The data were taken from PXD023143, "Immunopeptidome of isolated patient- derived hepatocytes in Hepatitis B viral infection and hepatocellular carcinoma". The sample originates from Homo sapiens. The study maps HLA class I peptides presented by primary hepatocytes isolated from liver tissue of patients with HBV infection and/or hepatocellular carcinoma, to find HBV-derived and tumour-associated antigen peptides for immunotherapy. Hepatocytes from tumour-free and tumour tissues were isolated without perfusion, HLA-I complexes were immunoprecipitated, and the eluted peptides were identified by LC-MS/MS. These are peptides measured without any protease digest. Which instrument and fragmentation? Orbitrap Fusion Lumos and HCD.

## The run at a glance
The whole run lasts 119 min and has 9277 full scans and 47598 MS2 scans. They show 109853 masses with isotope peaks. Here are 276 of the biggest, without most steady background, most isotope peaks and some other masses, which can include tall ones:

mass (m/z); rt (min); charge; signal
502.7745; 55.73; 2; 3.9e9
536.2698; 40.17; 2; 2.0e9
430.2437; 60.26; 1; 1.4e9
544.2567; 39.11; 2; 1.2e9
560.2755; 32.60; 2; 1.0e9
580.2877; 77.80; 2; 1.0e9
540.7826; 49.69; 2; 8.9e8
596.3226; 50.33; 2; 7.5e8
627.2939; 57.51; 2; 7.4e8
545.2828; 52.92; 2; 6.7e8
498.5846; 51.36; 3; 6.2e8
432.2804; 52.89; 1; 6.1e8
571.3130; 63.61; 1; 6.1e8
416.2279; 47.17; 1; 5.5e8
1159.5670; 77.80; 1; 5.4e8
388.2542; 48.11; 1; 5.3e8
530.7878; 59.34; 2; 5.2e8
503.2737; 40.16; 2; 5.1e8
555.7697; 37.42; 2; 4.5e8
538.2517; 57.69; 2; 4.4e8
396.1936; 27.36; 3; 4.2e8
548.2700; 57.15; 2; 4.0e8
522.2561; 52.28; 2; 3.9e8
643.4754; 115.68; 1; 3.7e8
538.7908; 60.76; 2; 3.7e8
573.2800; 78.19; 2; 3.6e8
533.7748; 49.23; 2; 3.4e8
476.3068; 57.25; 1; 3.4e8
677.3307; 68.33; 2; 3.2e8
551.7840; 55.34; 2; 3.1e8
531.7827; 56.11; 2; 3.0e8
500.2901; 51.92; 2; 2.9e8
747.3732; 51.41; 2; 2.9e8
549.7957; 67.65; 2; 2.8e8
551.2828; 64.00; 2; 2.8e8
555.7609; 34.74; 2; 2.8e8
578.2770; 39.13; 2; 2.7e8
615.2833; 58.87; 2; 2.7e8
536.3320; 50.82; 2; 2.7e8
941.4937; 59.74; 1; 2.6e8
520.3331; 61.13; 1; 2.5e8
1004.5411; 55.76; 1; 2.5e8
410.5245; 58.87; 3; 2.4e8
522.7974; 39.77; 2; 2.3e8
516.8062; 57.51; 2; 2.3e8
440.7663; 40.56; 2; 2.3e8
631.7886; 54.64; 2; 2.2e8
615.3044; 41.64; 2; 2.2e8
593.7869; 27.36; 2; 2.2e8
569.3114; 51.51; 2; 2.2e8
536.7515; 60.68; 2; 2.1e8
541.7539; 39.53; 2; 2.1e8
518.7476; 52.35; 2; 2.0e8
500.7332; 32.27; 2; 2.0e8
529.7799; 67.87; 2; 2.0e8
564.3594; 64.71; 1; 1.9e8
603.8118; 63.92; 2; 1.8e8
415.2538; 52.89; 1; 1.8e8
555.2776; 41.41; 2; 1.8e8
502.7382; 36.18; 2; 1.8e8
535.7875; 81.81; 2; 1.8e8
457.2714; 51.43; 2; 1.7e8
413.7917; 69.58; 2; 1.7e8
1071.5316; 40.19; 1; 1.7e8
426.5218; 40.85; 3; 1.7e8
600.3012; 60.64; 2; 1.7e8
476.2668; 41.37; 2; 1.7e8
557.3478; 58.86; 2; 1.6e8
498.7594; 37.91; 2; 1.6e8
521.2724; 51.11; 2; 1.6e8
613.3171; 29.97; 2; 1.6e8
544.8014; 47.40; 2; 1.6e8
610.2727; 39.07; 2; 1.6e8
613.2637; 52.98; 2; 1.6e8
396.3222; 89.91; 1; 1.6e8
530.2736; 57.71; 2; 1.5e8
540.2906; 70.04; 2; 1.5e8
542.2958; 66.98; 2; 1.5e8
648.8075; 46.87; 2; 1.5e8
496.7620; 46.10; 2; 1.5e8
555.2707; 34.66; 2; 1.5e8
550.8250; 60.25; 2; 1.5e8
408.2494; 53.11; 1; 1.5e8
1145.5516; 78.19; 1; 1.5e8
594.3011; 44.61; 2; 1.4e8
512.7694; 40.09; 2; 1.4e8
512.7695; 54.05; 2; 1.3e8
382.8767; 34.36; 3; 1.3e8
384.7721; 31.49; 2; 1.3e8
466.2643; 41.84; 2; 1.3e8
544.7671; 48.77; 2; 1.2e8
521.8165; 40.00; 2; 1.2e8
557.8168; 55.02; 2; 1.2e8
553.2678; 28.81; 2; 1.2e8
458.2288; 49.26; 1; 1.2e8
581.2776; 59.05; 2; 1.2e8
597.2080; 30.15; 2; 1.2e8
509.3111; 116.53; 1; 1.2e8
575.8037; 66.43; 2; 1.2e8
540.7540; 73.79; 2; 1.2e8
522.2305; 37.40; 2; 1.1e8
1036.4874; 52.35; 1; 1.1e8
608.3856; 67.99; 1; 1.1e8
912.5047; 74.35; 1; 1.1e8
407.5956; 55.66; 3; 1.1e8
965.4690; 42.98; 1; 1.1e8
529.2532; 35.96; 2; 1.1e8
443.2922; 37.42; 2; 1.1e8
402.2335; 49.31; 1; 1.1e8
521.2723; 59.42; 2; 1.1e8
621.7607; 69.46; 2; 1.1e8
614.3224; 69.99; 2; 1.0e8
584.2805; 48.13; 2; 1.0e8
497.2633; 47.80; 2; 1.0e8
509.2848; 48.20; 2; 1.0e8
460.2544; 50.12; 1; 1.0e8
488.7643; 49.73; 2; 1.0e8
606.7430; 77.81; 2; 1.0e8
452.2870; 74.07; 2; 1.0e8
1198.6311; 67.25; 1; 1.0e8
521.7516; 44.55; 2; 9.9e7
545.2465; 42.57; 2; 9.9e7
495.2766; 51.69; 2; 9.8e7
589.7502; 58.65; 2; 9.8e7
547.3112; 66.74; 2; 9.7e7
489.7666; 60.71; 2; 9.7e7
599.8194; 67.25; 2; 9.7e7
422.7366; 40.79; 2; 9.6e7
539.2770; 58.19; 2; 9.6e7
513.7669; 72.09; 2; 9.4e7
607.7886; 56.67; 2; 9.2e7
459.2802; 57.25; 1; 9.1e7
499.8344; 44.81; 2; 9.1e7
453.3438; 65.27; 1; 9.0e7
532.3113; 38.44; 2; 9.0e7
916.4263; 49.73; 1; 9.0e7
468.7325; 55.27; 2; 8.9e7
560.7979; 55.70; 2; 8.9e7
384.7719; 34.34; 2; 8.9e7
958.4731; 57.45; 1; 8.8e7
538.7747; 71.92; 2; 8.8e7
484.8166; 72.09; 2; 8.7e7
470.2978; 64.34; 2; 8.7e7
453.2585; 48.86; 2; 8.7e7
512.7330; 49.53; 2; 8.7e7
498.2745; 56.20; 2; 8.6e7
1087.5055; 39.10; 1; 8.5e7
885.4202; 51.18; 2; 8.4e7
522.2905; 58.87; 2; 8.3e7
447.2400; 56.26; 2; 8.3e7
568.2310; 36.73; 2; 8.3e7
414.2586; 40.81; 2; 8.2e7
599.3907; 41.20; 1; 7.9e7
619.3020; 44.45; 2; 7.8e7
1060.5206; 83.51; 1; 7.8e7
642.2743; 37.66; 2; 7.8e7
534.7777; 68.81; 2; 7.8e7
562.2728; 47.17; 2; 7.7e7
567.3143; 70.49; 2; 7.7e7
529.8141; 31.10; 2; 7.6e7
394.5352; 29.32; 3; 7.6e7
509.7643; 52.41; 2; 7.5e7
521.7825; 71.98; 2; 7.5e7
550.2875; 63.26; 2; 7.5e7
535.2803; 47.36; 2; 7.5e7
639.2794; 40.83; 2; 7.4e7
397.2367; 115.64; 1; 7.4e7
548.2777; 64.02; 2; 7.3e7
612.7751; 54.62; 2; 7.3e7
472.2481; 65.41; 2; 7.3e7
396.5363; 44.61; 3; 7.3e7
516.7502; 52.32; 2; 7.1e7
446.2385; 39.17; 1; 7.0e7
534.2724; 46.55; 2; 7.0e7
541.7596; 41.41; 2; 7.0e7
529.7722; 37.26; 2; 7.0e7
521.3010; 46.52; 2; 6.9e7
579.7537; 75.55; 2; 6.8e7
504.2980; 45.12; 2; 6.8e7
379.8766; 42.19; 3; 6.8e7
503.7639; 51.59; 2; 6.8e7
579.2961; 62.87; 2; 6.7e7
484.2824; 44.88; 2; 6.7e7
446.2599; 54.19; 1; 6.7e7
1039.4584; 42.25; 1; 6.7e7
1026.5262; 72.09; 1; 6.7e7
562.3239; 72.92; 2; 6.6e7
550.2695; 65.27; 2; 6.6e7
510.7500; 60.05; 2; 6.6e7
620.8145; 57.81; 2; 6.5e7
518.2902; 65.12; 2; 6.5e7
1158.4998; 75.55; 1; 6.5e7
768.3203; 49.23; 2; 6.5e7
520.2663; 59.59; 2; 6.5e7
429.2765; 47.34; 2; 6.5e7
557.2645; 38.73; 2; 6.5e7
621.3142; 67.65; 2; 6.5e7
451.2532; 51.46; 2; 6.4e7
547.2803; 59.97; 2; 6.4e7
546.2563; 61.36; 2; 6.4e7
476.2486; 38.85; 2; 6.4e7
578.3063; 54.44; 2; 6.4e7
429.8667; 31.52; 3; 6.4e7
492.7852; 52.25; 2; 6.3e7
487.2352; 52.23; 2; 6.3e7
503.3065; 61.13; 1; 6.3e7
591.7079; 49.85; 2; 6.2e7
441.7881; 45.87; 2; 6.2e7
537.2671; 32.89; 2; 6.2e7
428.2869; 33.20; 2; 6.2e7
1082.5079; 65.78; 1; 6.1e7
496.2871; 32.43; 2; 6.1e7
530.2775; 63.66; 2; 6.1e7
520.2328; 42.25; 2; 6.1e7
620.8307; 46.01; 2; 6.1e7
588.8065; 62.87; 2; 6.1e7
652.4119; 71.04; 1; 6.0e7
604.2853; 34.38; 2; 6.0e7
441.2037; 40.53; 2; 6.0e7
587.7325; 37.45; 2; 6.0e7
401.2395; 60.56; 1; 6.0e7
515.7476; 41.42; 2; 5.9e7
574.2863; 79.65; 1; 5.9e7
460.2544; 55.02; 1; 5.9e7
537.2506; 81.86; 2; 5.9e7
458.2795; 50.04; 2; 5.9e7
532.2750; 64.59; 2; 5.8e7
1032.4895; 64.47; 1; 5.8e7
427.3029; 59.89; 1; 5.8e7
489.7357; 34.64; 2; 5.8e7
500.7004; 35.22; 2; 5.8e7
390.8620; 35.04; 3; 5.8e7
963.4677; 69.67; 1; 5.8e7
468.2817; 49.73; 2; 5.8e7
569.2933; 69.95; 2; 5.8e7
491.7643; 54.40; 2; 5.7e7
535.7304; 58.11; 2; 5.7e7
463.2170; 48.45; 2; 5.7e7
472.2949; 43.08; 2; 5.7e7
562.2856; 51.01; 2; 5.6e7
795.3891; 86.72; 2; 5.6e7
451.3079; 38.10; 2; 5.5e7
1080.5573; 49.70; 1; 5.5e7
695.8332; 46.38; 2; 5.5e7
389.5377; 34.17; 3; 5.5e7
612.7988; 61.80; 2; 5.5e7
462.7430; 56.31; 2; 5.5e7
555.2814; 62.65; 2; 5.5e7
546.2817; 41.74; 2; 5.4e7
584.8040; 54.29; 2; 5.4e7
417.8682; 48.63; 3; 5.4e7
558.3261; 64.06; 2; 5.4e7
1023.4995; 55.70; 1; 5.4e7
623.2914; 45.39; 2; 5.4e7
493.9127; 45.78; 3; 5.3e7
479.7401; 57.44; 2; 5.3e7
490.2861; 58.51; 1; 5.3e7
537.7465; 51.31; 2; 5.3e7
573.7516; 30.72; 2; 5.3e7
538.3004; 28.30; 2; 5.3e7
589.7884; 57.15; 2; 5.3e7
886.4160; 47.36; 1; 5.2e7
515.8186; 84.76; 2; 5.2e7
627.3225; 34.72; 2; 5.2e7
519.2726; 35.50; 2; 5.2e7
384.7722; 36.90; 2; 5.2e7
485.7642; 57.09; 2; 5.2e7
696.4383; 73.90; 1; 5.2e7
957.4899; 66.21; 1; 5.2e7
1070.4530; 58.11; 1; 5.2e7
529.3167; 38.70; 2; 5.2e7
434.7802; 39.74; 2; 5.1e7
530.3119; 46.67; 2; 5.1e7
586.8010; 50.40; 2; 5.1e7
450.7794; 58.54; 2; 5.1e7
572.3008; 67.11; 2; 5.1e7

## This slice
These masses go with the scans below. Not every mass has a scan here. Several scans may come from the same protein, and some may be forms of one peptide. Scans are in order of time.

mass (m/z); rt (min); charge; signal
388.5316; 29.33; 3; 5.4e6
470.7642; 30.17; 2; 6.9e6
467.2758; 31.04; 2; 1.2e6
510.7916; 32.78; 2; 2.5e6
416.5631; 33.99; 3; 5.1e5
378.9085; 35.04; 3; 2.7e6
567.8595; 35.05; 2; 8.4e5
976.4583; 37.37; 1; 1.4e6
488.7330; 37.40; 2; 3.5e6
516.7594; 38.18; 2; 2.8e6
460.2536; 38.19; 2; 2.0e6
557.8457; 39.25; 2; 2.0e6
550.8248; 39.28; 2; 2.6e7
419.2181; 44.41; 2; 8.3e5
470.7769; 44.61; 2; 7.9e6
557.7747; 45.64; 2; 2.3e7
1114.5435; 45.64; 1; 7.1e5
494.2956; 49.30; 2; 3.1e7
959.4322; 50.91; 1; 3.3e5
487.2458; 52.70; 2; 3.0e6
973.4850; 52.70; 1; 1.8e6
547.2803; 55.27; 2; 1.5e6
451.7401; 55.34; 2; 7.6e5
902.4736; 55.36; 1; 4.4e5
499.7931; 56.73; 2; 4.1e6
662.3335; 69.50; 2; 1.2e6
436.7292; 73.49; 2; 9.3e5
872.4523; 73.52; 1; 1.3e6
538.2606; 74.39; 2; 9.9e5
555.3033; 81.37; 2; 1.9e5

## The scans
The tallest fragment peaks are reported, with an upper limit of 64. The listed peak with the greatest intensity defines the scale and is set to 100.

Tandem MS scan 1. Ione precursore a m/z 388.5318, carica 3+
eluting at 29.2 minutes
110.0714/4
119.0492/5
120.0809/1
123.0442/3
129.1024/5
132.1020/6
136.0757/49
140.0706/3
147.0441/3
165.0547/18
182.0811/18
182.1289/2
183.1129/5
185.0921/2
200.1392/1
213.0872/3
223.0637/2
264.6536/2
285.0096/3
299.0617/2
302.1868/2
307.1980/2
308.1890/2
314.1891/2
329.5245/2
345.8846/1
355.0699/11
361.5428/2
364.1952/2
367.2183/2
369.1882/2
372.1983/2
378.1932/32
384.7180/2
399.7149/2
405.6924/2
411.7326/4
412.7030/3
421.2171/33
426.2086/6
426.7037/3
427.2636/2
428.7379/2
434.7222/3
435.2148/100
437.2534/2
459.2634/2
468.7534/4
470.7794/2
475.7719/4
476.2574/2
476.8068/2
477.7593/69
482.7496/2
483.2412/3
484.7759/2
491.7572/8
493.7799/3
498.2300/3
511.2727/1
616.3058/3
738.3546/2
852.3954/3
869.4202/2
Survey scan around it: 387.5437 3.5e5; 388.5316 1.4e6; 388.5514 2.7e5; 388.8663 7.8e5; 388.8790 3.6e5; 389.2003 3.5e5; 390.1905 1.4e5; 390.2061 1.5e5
Proposed peptide: DPERTRQVY [almost certain]
Source protein: Crooked neck-like protein 1 (CRNKL1, Q9BZJ0)
Fragment annotation:
182.08,y1
411.73,y6++
476.26,y7++
213.09,b2
498.23,b4
378.19,b6++
491.76,b8++
738.35,b6-NH3
369.19,b6-H2O++
482.75,b8-H2O++
483.24,b8-NH3++
185.09,a2
136.08,Y immonium

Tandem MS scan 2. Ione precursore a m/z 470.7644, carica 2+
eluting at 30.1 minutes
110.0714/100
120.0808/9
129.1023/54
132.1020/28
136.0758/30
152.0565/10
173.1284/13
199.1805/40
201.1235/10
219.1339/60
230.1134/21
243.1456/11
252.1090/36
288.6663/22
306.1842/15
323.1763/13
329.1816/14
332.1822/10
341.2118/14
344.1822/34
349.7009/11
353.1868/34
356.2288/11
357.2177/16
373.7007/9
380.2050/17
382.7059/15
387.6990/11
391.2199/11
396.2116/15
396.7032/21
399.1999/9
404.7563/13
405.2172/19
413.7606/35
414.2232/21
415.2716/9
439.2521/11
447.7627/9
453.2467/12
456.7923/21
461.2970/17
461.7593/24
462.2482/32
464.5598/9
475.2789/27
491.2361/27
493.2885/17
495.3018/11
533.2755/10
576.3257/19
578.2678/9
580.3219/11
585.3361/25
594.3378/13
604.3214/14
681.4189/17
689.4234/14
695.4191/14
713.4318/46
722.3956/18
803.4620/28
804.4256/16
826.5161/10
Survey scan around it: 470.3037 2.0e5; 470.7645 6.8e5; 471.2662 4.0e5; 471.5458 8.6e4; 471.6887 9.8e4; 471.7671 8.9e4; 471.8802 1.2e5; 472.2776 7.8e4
Proposed peptide: HNKITQSL [almost certain]
Source protein: Cytoplasmic FMR1-interacting protein 1 (CYFIP1, Q7L576)
Fragment annotation:
132.10,y1
219.13,y2
689.42,y6
803.46,y7
252.11,b2
380.21,b3
493.29,b4
594.34,b5
722.40,b6
405.22,b7++
201.12,y2-H2O
329.18,y3-H2O
475.28,b4-H2O
576.33,b5-H2O
288.67,b5-H2O++
353.19,b6-NH3++
396.21,b7-H2O++
396.70,b7-NH3++
461.76,precursor-H2O++
462.25,precursor-NH3++
230.11,TQ internal
243.15,NK internal
356.23,NKI internal
110.07,H immonium

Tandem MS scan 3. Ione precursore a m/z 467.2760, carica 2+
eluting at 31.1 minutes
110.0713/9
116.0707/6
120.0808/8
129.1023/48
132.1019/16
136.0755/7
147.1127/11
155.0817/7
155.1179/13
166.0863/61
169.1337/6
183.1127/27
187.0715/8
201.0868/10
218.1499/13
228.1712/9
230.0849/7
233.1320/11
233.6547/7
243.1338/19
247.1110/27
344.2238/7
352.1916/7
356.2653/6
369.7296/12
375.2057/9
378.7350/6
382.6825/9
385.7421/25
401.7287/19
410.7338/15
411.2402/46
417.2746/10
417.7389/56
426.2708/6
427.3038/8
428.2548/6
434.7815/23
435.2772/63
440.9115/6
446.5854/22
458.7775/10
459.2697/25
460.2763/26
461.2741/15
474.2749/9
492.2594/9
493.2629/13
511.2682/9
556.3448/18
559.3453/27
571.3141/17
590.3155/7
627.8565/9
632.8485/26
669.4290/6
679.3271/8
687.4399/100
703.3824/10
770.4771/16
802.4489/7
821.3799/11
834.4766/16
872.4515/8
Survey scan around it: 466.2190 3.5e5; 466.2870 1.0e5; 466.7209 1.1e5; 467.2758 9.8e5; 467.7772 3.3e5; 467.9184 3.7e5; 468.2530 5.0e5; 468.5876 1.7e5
Proposed peptide: VM[Oxidation]KVKAEL [almost certain]
Source protein: Adenylosuccinate lyase (ADSL, P30566)
Fragment annotation:
132.10,y1
460.28,y4
559.35,y5
687.44,y6
344.22,y6++
834.48,y7
417.74,y7++
247.11,b2
375.21,b3
474.27,b4
802.45,b7
401.73,b7++
243.13,y2-H2O
669.43,y6-H2O
770.48,y7-CH4SO
385.74,y7-CH4SO++
183.11,b2-CH4SO
435.28,precursor-CH4SO++
356.27,KVK internal
427.30,KVKA internal

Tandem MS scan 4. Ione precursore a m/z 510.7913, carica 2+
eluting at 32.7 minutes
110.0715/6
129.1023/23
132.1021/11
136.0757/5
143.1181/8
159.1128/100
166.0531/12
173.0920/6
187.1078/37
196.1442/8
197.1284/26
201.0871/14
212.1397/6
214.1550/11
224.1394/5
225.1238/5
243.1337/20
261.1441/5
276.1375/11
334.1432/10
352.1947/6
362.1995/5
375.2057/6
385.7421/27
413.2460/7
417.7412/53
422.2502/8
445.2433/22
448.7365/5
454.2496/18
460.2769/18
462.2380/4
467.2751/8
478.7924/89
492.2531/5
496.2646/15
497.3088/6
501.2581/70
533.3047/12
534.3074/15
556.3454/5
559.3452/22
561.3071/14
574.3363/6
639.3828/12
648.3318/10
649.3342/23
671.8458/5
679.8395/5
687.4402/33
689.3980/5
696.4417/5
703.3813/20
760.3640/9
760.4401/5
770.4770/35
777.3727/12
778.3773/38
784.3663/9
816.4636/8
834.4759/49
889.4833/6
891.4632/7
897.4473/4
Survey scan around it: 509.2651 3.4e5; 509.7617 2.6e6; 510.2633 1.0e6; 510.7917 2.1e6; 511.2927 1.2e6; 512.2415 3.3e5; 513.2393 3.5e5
Against scan 3, this peptide measures about 87.03 Da heavier. The peaks in common include that scan's y1, y4, y5, y6, y7 and y7++. Shifted by that mass, divided by the ion's charge: that scan's b2 to 334.14 (b3 here), b3 to 462.24 (b4 here), b4 to 561.31 (b5 here), b7 to 889.48 (b8 here), b7++ to 445.24 (b8++ here).
Proposed peptide: SVM[Oxidation]KVKAEL [almost certain]
Source protein: Adenylosuccinate lyase (ADSL, P30566)
Fragment annotation:
132.10,y1
261.14,y2
460.28,y4
559.35,y5
687.44,y6
834.48,y7
417.74,y7++
467.28,y8++
187.11,b2
334.14,b3
462.24,b4
561.31,b5
689.40,b6
760.44,b7
889.48,b8
445.24,b8++
243.13,y2-H2O
770.48,y7-CH4SO
816.46,y7-H2O
385.74,y7-CH4SO++
497.31,b5-CH4SO
696.44,b7-CH4SO
159.11,a2
478.79,precursor-CH4SO++
173.09,AE-CO internal
201.09,AE internal
276.14,M[Oxidation]K internal
375.21,VM[Oxidation]K internal

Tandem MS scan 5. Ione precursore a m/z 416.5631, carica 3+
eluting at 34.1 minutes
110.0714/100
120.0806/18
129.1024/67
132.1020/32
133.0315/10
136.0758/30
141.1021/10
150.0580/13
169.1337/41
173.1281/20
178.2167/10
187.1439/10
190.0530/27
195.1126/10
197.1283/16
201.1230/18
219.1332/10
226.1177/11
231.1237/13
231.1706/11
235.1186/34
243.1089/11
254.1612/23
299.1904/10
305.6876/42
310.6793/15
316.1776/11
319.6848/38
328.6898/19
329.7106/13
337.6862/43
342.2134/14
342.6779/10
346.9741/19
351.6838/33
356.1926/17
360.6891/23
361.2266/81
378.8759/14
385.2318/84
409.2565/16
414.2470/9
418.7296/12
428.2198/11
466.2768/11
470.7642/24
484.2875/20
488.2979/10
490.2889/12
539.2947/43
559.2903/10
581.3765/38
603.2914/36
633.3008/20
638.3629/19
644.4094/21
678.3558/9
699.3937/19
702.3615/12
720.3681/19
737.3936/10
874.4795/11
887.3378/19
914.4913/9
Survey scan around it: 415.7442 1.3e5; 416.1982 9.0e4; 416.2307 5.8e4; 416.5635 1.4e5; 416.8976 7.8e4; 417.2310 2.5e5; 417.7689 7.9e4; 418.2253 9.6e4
Proposed peptide: HPVTTDIKHSI [almost certain]
Source protein: Bifunctional UDP-N-acetylglucosamine 2-epimerase/N-acetylmannosamine kinase (GNE, Q9Y223)
Fragment annotation:
132.10,y1
219.13,y2
356.19,y3
484.29,y4
299.19,y5++
914.49,y8
235.12,b2
201.12,y2-H2O
466.28,y4-H2O
316.18,b3-H2O
633.30,b6-H2O
874.48,b8-H2O
110.07,H immonium

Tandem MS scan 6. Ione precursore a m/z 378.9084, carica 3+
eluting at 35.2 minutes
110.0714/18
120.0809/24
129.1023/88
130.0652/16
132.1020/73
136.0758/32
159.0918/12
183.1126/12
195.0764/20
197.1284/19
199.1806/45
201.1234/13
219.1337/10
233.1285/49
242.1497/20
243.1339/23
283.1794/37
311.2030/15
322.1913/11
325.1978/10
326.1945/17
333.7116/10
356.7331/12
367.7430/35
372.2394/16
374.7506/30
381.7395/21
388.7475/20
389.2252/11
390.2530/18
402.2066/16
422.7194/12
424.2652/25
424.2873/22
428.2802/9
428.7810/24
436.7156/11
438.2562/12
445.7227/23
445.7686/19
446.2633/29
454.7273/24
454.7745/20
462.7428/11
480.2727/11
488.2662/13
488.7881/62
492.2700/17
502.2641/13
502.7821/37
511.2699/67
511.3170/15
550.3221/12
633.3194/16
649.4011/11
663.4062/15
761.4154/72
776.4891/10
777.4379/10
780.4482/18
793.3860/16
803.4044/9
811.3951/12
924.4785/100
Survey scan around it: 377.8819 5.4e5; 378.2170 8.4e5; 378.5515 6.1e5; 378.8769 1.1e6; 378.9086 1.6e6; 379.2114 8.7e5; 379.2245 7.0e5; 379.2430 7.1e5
Proposed peptide: LLKQRHVQL [highly likely]
Source protein: Cytoplasmic FMR1-interacting protein 1 (CYFIP1, Q7L576) (or a close relative)
Fragment annotation:
132.10,y1
780.45,y6
454.77,y7++
511.32,y8++
776.49,b6
388.75,b6++
242.15,y2-H2O
243.13,y2-NH3
446.26,y7-NH3++
199.18,a2
110.07,H immonium

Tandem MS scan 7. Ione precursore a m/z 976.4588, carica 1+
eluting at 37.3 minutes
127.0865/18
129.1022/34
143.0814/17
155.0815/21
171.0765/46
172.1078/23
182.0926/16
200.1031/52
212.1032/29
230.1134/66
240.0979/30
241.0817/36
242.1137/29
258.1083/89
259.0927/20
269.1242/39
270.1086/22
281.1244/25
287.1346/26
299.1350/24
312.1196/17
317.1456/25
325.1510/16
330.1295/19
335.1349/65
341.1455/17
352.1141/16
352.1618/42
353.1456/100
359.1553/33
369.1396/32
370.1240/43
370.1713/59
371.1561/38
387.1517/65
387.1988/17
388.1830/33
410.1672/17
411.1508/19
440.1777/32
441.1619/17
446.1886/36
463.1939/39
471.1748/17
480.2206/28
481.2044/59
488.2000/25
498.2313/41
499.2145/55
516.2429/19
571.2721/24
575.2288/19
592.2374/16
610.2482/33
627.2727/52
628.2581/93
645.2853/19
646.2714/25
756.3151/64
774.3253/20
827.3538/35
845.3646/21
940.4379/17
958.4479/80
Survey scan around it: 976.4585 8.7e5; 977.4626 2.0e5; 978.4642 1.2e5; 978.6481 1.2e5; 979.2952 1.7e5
Proposed peptide: QASTQEEAL [almost certain]
Source protein: Aldehyde dehydrogenase family 16 member A1 (ALDH16A1, Q8IZ83)
Fragment annotation:
200.10,b2
287.13,b3
388.18,b4
516.24,b5
645.29,b6
774.33,b7
845.36,b8
571.27,y5-H2O
370.17,b4-H2O
371.16,b4-NH3
498.23,b5-H2O
499.21,b5-NH3
627.27,b6-H2O
628.26,b6-NH3
756.32,b7-H2O
827.35,b8-H2O
172.11,a2
958.45,precursor-H2O
299.14,STQ-H2O internal
312.12,EEA-H2O internal
317.15,STQ internal
330.13,EEA internal
341.15,TQE-H2O internal
359.16,TQE internal
369.14,QEE-H2O internal
387.15,QEE internal
446.19,STQE internal
488.20,TQEE internal

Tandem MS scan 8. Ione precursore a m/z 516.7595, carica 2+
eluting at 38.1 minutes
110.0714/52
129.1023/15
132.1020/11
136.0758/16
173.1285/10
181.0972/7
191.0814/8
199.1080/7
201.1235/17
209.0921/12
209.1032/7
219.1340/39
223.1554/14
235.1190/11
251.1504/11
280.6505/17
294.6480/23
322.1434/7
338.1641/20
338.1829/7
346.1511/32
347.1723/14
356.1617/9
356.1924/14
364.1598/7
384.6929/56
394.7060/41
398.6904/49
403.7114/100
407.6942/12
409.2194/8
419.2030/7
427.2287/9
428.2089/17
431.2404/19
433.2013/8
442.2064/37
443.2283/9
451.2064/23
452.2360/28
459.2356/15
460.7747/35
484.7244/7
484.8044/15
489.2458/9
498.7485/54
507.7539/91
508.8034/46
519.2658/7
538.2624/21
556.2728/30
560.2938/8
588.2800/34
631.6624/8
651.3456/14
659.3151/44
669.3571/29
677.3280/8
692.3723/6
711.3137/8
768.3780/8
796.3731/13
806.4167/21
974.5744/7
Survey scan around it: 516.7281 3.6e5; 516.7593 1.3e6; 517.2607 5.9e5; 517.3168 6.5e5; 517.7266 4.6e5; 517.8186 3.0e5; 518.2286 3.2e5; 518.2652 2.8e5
Proposed peptide: EPHIEAHSL [almost certain]
Source protein: AT-rich interactive domain-containing protein 4A (ARID4A, P29374)
Fragment annotation:
132.10,y1
219.13,y2
356.19,y3
427.23,y4
556.27,y5
669.36,y6
806.42,y7
403.71,y7++
452.24,y8++
364.16,b3
677.33,b6
407.69,b7++
451.21,b8++
201.12,y2-H2O
338.18,y3-H2O
409.22,y4-H2O
538.26,y5-H2O
651.35,y6-H2O
394.71,y7-H2O++
443.23,y8-H2O++
209.09,b2-H2O
346.15,b3-H2O
459.24,b4-H2O
588.28,b5-H2O
659.32,b6-H2O
796.37,b7-H2O
398.69,b7-H2O++
442.21,b8-H2O++
199.11,a2
507.75,precursor-H2O++
209.10,AH internal
223.16,HI-CO internal
235.12,PH internal
251.15,HI internal
110.07,H immonium

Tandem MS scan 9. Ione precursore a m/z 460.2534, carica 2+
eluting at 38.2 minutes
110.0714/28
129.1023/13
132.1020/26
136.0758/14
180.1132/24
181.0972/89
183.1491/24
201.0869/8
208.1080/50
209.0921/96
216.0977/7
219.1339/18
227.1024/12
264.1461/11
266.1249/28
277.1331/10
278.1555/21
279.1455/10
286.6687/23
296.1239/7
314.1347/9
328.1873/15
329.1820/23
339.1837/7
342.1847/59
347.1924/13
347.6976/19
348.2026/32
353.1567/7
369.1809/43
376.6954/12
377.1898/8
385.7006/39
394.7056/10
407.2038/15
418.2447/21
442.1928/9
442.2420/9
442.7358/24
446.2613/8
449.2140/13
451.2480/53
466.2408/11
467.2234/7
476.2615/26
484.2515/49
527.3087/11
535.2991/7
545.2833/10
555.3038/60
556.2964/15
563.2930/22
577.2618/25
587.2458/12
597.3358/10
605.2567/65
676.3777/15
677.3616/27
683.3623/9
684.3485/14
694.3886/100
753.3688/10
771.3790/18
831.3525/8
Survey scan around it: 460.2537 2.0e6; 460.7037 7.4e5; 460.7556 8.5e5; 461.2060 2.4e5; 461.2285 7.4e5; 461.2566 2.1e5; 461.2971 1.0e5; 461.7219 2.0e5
Proposed peptide: QPPIHQSL [almost certain]
Source protein: Cytoplasmic FMR1-interacting protein 1 (CYFIP1, Q7L576) (or a close relative)
Fragment annotation:
132.10,y1
219.13,y2
347.19,y3
484.25,y4
597.34,y5
694.39,y6
347.70,y6++
394.71,b7++
329.18,y3-H2O
466.24,y4-H2O
467.22,y4-NH3
676.38,y6-H2O
677.36,y6-NH3
339.18,y6-NH3++
208.11,b2-H2O
209.09,b2-NH3
418.24,b4-H2O
555.30,b5-H2O
278.16,b5-H2O++
683.36,b6-H2O
684.35,b6-NH3
342.18,b6-H2O++
771.38,b7-NH3
385.70,b7-H2O++
451.25,precursor-H2O++
216.10,QS internal
266.12,HQ internal
348.20,PIH internal
353.16,HQS internal
476.26,PIHQ internal
563.29,PIHQS internal
110.07,H immonium

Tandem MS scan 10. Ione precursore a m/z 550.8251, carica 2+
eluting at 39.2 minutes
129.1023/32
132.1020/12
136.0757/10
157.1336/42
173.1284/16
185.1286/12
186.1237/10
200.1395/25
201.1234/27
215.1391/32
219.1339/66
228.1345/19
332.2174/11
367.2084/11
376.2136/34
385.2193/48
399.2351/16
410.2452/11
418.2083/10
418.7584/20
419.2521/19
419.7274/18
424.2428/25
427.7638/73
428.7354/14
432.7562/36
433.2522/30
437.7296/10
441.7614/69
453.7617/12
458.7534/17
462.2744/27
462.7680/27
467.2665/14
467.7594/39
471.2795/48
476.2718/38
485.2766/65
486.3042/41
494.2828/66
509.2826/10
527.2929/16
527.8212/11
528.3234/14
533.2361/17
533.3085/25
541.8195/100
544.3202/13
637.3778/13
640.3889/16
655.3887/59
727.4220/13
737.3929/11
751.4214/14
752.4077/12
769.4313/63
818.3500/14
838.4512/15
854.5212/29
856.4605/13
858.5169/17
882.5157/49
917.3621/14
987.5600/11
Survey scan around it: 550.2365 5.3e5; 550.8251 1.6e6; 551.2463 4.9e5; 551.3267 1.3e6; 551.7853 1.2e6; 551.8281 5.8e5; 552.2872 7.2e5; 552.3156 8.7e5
Proposed peptide: EIRQKNLSL [almost certain]
Source protein: Crooked neck-like protein 1 (CRNKL1, Q9BZJ0)
Fragment annotation:
132.10,y1
219.13,y2
332.22,y3
858.52,y7
486.30,y8++
399.24,b3
527.29,b4
655.39,b5
769.43,b6
385.22,b6++
882.52,b7
441.76,b7++
485.28,b8++
201.12,y2-H2O
509.28,b4-H2O
637.38,b5-H2O
751.42,b6-H2O
752.41,b6-NH3
376.21,b6-H2O++
432.76,b7-H2O++
433.25,b7-NH3++
476.27,b8-H2O++
215.14,a2
854.52,a7
541.82,precursor-H2O++
200.14,NL-CO internal
228.13,NL internal

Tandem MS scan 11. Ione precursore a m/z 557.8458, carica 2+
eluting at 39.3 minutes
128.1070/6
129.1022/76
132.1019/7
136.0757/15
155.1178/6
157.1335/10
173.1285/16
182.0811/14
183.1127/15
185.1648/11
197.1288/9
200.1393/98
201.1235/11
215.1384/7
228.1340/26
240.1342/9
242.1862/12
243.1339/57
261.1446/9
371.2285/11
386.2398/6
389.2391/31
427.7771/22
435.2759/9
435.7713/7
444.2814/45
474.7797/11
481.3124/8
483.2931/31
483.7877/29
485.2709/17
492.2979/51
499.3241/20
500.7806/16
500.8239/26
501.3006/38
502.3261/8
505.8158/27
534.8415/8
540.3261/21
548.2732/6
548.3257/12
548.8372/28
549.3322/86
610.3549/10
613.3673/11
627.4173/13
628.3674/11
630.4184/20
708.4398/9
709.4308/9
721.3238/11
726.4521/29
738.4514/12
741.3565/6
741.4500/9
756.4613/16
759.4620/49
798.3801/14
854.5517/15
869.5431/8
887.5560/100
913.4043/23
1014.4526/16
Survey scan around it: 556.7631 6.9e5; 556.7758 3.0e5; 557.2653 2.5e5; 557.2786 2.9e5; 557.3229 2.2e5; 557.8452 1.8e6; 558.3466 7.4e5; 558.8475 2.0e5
Proposed peptide: NLKEKIKEL [almost certain]
Source protein: Lysine-specific histone demethylase 1A (KDM1A, O60341)
Fragment annotation:
132.10,y1
261.14,y2
389.24,y3
502.33,y4
630.42,y5
759.46,y6
887.56,y7
444.28,y7++
500.82,y8++
228.13,b2
485.27,b4
613.37,b5
726.45,b6
854.55,b7
427.78,b7++
492.30,b8++
243.13,y2-H2O
371.23,y3-H2O
741.45,y6-H2O
869.54,y7-H2O
435.28,y7-H2O++
435.77,y7-NH3++
708.44,b6-H2O
709.43,b6-NH3
483.29,b8-H2O++
483.79,b8-NH3++
200.14,a2
548.84,precursor-H2O++
549.33,precursor-NH3++
242.19,LK internal
386.24,KEK internal
499.32,LKEK internal

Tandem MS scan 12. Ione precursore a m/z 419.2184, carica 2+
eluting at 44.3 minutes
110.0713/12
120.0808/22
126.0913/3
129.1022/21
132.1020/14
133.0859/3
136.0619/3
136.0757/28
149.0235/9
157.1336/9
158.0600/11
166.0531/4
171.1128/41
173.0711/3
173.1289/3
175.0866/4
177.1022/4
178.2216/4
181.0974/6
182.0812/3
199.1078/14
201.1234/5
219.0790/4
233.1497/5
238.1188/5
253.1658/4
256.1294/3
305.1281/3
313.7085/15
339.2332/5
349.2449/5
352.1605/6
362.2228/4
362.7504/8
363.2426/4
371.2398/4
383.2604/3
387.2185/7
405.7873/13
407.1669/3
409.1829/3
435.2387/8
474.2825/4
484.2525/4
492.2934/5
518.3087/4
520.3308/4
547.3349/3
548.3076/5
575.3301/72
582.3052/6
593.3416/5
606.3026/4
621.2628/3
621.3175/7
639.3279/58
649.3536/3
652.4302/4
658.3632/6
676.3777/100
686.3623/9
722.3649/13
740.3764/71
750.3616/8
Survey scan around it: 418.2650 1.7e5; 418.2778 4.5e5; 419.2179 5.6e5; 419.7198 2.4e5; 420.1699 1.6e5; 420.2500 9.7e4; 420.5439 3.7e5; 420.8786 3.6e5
Proposed peptide: unassigned

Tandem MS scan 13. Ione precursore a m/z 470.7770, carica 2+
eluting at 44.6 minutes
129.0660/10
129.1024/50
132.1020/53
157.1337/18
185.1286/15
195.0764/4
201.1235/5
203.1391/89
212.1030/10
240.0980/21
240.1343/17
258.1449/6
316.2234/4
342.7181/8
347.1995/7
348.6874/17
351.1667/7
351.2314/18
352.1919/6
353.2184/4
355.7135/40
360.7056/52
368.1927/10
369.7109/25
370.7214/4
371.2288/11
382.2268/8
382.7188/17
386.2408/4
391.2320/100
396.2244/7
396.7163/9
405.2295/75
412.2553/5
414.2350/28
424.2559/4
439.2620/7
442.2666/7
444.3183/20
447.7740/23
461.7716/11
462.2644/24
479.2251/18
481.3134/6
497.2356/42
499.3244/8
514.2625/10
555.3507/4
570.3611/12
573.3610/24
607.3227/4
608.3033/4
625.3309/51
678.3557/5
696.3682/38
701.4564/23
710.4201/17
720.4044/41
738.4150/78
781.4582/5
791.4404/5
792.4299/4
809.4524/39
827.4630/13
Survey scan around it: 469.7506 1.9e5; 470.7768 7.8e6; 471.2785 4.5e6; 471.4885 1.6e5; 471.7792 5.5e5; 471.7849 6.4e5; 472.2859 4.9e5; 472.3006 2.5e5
Proposed peptide: [Gln->pyro-Glu]-QQKEKIAL [almost certain]
Source protein: Butyrophilin subfamily 3 member A3 (BTN3A3, O00478)
Fragment annotation:
132.10,y1
203.14,y2
316.22,y3
444.32,y4
573.36,y5
701.46,y6
351.23,y6++
240.10,b2
368.19,b3
497.24,b4
625.33,b5
738.42,b6
369.71,b6++
809.45,b7
405.23,b7++
185.13,y2-H2O
555.35,y5-H2O
342.72,y6-NH3++
351.17,b3-NH3
479.23,b4-H2O
607.32,b5-H2O
608.30,b5-NH3
720.40,b6-H2O
360.71,b6-H2O++
791.44,b7-H2O
792.43,b7-NH3
396.22,b7-H2O++
396.72,b7-NH3++
212.10,a2
710.42,a6
781.46,a7
461.77,precursor-H2O++
462.26,precursor-NH3++
240.13,KE-H2O internal
258.14,KE internal
353.22,EKI-H2O internal
371.23,EKI internal
386.24,KEK internal
442.27,EKIA internal
499.32,KEKI internal

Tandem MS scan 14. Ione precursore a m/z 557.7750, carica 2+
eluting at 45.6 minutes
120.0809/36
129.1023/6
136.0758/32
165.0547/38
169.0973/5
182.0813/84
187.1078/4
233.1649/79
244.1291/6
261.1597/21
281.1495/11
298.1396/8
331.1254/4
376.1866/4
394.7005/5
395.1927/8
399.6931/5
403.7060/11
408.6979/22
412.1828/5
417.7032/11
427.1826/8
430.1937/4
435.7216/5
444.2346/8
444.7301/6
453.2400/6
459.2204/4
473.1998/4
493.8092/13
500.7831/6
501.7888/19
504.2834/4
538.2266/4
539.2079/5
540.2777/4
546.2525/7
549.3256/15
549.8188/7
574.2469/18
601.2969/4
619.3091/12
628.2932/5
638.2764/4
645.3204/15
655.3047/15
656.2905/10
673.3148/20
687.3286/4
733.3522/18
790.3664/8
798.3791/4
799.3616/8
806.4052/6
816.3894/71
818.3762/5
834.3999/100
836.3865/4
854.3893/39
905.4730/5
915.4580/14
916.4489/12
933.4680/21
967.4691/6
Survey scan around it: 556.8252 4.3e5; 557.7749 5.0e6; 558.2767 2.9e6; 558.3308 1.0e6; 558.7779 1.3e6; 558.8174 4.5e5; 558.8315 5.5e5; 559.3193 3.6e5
Proposed peptide: FIDKDNTVY [almost certain]
Source protein: Serum paraoxonase/lactonase 3 (PON3, Q15166)
Fragment annotation:
182.08,y1
281.15,y2
854.39,y7
967.47,y8
261.16,b2
376.19,b3
504.28,b4
619.31,b5
733.35,b6
834.40,b7
417.70,b7++
933.47,b8
836.39,y7-H2O
244.13,b4-NH3++
601.30,b5-H2O
816.39,b7-H2O
408.70,b7-H2O++
915.46,b8-H2O
916.45,b8-NH3
233.16,a2
806.41,a7
905.47,a8
331.13,DNT internal
430.19,DNTV internal
459.22,KDNT internal
473.20,DKDN internal
120.08,F immonium
136.08,Y immonium

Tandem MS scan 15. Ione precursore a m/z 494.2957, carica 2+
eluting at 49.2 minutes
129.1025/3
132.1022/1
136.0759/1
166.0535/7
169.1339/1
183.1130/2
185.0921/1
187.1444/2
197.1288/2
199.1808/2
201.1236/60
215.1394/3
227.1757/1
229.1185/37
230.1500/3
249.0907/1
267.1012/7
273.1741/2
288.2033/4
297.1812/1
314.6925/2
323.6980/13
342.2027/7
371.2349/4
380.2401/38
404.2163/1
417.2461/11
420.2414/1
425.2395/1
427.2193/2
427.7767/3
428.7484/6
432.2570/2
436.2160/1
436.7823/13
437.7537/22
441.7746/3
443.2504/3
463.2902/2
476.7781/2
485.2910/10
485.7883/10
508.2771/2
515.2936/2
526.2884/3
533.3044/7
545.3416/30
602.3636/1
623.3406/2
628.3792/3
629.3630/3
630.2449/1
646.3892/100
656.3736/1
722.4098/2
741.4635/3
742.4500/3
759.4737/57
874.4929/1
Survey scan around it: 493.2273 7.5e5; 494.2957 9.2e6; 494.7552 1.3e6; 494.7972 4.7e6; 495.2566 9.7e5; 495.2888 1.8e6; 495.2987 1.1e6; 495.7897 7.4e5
Proposed peptide: DLLTKERL [almost certain]
Source protein: Cytoplasmic FMR1-interacting protein 1 (CYFIP1, Q7L576) (or a close relative)
Fragment annotation:
132.10,y1
288.20,y2
417.25,y3
545.34,y4
273.17,y4++
646.39,y5
323.70,y5++
759.47,y6
380.24,y6++
436.78,y7++
229.12,b2
342.20,b3
443.25,b4
428.75,b7++
628.38,y5-H2O
629.36,y5-NH3
314.69,y5-H2O++
741.46,y6-H2O
742.45,y6-NH3
371.23,y6-H2O++
427.78,y7-H2O++
425.24,b4-H2O
201.12,a2
485.29,precursor-H2O++
187.14,LT-CO internal
197.13,LT-H2O internal
199.18,LL-CO internal
215.14,LT internal
227.18,LL internal
230.15,TK internal
515.29,TKER internal
485.79,precursor-H2O++ iso1

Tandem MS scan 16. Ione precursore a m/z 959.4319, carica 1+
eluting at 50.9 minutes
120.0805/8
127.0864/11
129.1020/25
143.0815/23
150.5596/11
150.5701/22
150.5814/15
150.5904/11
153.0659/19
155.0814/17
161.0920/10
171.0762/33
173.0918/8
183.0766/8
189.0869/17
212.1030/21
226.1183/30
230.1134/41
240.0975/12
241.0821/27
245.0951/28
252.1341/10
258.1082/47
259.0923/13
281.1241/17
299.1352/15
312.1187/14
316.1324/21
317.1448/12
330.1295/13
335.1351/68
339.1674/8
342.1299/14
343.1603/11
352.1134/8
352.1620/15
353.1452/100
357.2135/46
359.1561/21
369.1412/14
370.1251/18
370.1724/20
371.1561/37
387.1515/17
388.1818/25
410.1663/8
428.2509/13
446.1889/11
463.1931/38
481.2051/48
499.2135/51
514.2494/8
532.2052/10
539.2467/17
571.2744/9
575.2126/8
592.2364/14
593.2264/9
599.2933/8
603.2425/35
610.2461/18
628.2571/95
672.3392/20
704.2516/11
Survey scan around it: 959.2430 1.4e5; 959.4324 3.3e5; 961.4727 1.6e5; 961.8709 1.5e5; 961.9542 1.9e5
Compared with scan 7, this peptide measures about 17.03 Da lighter. Moved by the same mass: that scan's b2 to 183.08, b4 to 371.16, b5 to 499.21, b6 to 628.26.
Proposed peptide: [Gln->pyro-Glu]-QASTQEEAL [almost certain]
Source protein: Aldehyde dehydrogenase family 16 member A1 (ALDH16A1, Q8IZ83)
Fragment annotation:
183.08,b2
371.16,b4
499.21,b5
628.26,b6
571.27,y5-H2O
353.15,b4-H2O
481.21,b5-H2O
610.25,b6-H2O
155.08,a2
343.16,a4
299.14,STQ-H2O internal
312.12,EEA-H2O internal
317.14,STQ internal
330.13,EEA internal
359.16,TQE internal
369.14,QEE-H2O internal
387.15,QEE internal
388.18,ASTQ internal
446.19,STQE internal

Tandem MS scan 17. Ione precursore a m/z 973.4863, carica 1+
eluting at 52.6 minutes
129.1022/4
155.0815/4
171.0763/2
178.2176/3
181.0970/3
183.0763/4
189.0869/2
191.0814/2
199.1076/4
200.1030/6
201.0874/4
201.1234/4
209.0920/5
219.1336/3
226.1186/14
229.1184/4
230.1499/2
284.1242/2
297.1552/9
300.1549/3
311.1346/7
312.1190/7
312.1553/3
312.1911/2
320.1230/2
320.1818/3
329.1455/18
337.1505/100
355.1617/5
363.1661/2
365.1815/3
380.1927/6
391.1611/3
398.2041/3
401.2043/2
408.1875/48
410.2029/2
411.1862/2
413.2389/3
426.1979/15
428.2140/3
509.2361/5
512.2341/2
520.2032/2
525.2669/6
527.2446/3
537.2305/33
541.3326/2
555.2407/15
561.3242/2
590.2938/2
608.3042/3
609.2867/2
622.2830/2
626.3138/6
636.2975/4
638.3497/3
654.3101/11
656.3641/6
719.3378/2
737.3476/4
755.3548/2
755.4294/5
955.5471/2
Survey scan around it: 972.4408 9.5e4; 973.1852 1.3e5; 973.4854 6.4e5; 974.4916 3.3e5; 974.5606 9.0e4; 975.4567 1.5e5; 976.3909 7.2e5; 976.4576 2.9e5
Proposed peptide: EPQAEVTSL [almost certain]
Source protein: Butyrophilin subfamily 3 member A3 (BTN3A3, O00478)
Fragment annotation:
219.13,y2
320.18,y3
355.16,b3
426.20,b4
555.24,b5
654.31,b6
755.35,b7
201.12,y2-H2O
408.19,b4-H2O
537.23,b5-H2O
636.30,b6-H2O
737.35,b7-H2O
199.11,a2
398.20,a4
527.24,a5
626.31,a6
297.16,PQA internal
300.15,AEV internal
311.13,QAE-H2O internal
329.15,QAE internal
401.20,AEVT internal
428.21,QAEV internal
525.27,PQAEV internal

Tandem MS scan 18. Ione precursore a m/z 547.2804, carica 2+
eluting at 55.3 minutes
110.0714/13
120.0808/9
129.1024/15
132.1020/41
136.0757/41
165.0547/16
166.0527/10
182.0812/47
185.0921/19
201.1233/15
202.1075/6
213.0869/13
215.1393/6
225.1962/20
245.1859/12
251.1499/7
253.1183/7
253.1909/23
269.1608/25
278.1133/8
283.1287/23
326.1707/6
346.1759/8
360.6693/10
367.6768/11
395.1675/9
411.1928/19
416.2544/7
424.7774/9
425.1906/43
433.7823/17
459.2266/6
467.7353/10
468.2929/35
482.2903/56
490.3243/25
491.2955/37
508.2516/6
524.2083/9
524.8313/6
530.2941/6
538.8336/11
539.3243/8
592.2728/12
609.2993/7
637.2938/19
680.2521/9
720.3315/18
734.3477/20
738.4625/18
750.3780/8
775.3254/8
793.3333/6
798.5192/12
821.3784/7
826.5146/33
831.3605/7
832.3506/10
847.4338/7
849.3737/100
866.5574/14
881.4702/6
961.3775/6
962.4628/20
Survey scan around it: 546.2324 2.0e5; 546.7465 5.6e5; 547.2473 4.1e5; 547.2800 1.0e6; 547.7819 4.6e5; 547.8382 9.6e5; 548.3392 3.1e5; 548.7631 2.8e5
Proposed peptide: DPIEHQEIL [almost certain]
Source protein: Zinc finger protein 749 (ZNF749, O43361)
Fragment annotation:
132.10,y1
245.19,y2
881.47,y7
213.09,b2
326.17,b3
592.27,b5
720.33,b6
360.67,b6++
849.37,b7
425.19,b7++
962.46,b8
750.38,y6-H2O
831.36,b7-H2O
832.35,b7-NH3
185.09,a2
821.38,a7
395.17,EHQ internal
508.25,IEHQ internal
524.21,EHQE internal
734.35,PIEHQE internal
110.07,H immonium

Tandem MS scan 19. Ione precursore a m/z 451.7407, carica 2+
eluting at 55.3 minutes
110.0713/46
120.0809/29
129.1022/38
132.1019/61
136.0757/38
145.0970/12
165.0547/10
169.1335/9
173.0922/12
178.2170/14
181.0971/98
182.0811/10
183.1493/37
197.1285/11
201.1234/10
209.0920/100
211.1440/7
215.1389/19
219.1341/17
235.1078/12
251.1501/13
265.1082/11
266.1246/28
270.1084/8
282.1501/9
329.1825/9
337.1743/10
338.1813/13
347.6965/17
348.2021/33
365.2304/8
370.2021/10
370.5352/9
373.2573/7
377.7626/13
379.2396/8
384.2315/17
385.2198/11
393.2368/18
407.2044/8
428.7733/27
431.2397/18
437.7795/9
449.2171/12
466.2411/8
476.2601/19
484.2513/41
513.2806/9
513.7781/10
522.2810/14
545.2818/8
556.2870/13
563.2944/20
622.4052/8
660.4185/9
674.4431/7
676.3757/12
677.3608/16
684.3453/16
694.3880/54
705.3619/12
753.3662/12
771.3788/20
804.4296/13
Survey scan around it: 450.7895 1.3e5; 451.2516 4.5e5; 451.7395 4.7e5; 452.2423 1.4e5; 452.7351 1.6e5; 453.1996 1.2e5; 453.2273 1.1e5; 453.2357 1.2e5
Against scan 9, the neutral mass is about 17.03 Da lighter. Recurring here: scan 9's y1, y2, y4, y6 and y6++.
Proposed peptide: [Gln->pyro-Glu]-QPPIHQSL [almost certain]
Source protein: Cytoplasmic FMR1-interacting protein 1 (CYFIP1, Q7L576) (or a close relative)
Fragment annotation:
132.10,y1
219.13,y2
484.25,y4
694.39,y6
347.70,y6++
209.09,b2
556.29,b5
684.35,b6
771.38,b7
201.12,y2-H2O
329.18,y3-H2O
466.24,y4-H2O
676.38,y6-H2O
677.36,y6-NH3
753.37,b7-H2O
181.10,a2
183.15,PI-CO internal
211.14,PI internal
251.15,IH internal
266.12,HQ internal
348.20,PIH internal
476.26,PIHQ internal
563.29,PIHQS internal
110.07,H immonium

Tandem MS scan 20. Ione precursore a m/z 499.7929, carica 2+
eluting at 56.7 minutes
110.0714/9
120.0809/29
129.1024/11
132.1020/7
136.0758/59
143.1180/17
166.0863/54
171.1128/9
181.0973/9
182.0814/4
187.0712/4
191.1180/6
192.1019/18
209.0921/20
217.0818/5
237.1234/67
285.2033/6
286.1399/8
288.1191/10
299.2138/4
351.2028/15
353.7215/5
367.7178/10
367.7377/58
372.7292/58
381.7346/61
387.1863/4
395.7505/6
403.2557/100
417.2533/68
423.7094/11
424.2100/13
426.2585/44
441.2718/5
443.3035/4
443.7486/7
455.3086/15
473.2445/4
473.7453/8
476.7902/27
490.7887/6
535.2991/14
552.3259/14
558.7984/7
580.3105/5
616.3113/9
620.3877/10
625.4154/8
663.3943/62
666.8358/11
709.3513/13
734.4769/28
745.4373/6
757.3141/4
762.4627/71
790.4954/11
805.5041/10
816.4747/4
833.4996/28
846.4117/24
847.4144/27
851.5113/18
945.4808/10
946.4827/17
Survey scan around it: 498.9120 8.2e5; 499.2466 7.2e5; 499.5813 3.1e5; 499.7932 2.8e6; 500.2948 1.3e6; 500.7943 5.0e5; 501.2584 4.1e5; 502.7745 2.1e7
Proposed peptide: [Gln->pyro-Glu]-QPGIRKVAF [almost certain]
Source protein: Aldehyde dehydrogenase family 16 member A1 (ALDH16A1, Q8IZ83)
Fragment annotation:
166.09,y1
237.12,y2
620.39,y5
790.50,y7
395.75,y7++
209.09,b2
535.30,b5
663.39,b6
762.46,b7
381.73,b7++
833.50,b8
417.25,b8++
745.44,b7-NH3
372.73,b7-H2O++
816.47,b8-NH3
181.10,a2
805.50,a8
490.79,precursor-H2O++
143.12,GI-CO internal
171.11,GI internal
285.20,RK internal
455.31,GIRK internal
120.08,F immonium

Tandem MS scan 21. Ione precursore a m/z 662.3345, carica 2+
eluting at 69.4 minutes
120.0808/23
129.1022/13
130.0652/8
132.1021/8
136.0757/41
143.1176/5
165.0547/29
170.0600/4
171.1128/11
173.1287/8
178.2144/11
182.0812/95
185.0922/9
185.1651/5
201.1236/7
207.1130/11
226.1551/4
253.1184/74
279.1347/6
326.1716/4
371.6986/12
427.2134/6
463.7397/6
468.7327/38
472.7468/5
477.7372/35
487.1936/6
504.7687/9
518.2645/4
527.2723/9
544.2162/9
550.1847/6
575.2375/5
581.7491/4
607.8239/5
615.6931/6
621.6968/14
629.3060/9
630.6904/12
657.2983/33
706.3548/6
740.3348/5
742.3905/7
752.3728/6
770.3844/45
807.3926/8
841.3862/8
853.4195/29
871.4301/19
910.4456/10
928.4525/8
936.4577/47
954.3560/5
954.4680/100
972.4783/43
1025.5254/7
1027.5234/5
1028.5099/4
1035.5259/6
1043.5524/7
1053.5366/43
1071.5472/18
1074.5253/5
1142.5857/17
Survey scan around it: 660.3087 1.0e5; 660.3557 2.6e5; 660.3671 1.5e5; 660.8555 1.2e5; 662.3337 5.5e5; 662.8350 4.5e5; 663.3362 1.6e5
Proposed peptide: FSDHGLLTTVAY [almost certain]
Source protein: Glycerol kinase 3 (GK3, Q14409) (or a close relative)
Fragment annotation:
182.08,y1
253.12,y2
487.19,b4
544.22,b5
657.30,b6
770.38,b7
871.43,b8
972.48,b9
1071.55,b10
1142.59,b11
752.37,b7-H2O
853.42,b8-H2O
427.21,b8-H2O++
954.47,b9-H2O
477.74,b9-H2O++
1053.54,b10-H2O
527.27,b10-H2O++
207.11,a2
629.31,a6
742.39,a7
1043.55,a10
143.12,GL-CO internal
171.11,GL internal
173.13,TV-CO internal
201.12,TV internal
120.08,F immonium
136.08,Y immonium

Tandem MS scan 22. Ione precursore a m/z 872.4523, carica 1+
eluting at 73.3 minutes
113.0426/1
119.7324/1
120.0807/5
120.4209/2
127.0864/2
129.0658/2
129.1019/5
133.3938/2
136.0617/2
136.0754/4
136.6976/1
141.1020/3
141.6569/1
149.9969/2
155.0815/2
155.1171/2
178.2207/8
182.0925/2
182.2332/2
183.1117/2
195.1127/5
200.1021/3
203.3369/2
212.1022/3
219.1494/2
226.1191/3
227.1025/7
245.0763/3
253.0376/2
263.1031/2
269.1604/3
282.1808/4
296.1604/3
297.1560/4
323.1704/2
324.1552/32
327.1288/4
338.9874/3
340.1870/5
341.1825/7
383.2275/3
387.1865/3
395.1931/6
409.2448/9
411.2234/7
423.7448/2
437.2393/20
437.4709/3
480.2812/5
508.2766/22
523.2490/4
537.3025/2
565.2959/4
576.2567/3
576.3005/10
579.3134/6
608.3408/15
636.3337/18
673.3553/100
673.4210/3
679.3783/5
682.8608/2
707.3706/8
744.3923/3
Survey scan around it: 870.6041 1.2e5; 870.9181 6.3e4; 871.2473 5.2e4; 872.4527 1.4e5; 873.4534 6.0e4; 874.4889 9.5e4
Proposed peptide: GAAPPELAF [almost certain]
Source protein: Zinc finger CCHC domain-containing protein 24 (ZCCHC24, Q8N2G6)
Fragment annotation:
576.30,y5
673.36,y6
744.39,y7
129.07,b2
200.10,b3
297.16,b4
523.25,b6
636.33,b7
707.37,b8
269.16,a4
608.34,a7
679.38,a8
324.16,PPE internal
340.19,PEL internal
395.19,APPE internal
411.22,PELA internal
437.24,PPEL internal
508.28,PPELA internal
120.08,F immonium

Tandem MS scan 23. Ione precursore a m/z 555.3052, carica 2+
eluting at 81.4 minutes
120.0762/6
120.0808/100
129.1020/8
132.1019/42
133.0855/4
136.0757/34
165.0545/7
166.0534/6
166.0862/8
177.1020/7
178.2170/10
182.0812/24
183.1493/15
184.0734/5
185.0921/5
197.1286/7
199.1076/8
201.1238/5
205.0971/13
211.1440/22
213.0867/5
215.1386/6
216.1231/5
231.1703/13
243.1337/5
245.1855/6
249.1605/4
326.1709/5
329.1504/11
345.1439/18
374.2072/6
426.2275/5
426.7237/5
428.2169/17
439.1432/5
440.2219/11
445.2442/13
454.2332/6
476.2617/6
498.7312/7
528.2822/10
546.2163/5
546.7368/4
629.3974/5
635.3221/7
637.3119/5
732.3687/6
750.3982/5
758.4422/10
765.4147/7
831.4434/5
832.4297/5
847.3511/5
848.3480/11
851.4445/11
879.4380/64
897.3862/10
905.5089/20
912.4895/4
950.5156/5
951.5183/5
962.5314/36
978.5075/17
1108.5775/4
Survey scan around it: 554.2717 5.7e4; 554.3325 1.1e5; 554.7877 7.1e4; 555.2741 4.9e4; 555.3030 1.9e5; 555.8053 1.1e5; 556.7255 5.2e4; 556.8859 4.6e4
Proposed peptide: FGFERLEVL [almost certain]
Source protein: Zinc transporter 6 (SLC30A6, Q6NXT4)
Fragment annotation:
132.10,y1
231.17,y2
629.40,y5
758.44,y6
905.51,y7
962.53,y8
205.10,b2
637.31,b5
750.40,b6
879.44,b7
440.22,b7++
978.51,b8
177.10,a2
851.44,a7
950.52,a8
215.14,LE-CO internal
243.13,LE internal
528.28,ERLE internal
120.08,F immonium
951.52,a8 iso1

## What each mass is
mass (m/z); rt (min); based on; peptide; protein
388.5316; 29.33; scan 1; DPERTRQVY; CRNKL1
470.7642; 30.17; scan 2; HNKITQSL; CYFIP1
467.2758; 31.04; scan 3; VM[Oxidation]KVKAEL; ADSL
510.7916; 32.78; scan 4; SVM[Oxidation]KVKAEL; ADSL
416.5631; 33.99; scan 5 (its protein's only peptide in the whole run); HPVTTDIKHSI; GNE (rests on one peptide)
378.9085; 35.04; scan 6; LLKQRHVQL; CYFIP1 (or a close relative)
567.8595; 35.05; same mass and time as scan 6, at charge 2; LLKQRHVQL; CYFIP1 (or a close relative)
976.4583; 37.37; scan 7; QASTQEEAL; ALDH16A1
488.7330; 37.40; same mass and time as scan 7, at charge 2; QASTQEEAL; ALDH16A1
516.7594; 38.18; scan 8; EPHIEAHSL; ARID4A
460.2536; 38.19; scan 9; QPPIHQSL; CYFIP1 (or a close relative)
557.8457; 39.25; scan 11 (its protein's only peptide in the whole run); NLKEKIKEL; KDM1A (rests on one peptide)
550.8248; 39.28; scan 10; EIRQKNLSL; CRNKL1
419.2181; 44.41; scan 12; unknown; -
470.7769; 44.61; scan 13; [Gln->pyro-Glu]-QQKEKIAL; BTN3A3
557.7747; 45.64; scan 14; FIDKDNTVY; PON3
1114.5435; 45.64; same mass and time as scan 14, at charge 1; FIDKDNTVY; PON3
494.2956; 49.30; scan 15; DLLTKERL; CYFIP1 (or a close relative)
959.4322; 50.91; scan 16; [Gln->pyro-Glu]-QASTQEEAL; ALDH16A1
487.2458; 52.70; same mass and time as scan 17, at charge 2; EPQAEVTSL; BTN3A3
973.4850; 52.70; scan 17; EPQAEVTSL; BTN3A3
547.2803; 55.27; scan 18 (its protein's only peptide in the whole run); DPIEHQEIL; ZNF749 (rests on one peptide)
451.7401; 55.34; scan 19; [Gln->pyro-Glu]-QPPIHQSL; CYFIP1 (or a close relative)
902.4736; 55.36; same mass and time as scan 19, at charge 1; [Gln->pyro-Glu]-QPPIHQSL; CYFIP1 (or a close relative)
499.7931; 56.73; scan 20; [Gln->pyro-Glu]-QPGIRKVAF; ALDH16A1
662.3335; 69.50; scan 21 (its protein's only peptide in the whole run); FSDHGLLTTVAY; GK3 (or a close relative) (rests on one peptide)
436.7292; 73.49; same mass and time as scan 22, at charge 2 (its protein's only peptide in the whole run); GAAPPELAF; ZCCHC24 (rests on one peptide)
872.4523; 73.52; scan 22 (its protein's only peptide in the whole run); GAAPPELAF; ZCCHC24 (rests on one peptide)
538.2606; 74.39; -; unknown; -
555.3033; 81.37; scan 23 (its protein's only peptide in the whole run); FGFERLEVL; SLC30A6 (rests on one peptide)

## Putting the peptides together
- Scans 1 and 10: 2 peptides of Crooked neck-like protein 1 (CRNKL1, Q9BZJ0). These scans cover residues 550-558 and 583-591 of its 848 residues.
- Scans 2, 6, 9, 15 and 19: 4 peptides of Cytoplasmic FMR1-interacting protein 1 (CYFIP1, Q7L576). These scans cover residues 217-224, 749-757, 1079-1086 and 1243-1250 of its 1253 residues. 3 of the peptides could also come from a close relative.
- Scans 3 and 4: 2 peptides of Adenylosuccinate lyase (ADSL, P30566). These scans cover residues 474-482 of its 484 residues.
- Scans 7, 16 and 20: 2 peptides of Aldehyde dehydrogenase family 16 member A1 (ALDH16A1, Q8IZ83). These scans cover residues 152-160 and 240-248 of its 802 residues.
- Scans 13 and 17: 2 peptides of Butyrophilin subfamily 3 member A3 (BTN3A3, O00478). These scans cover residues 273-280 and 546-554 of its 584 residues.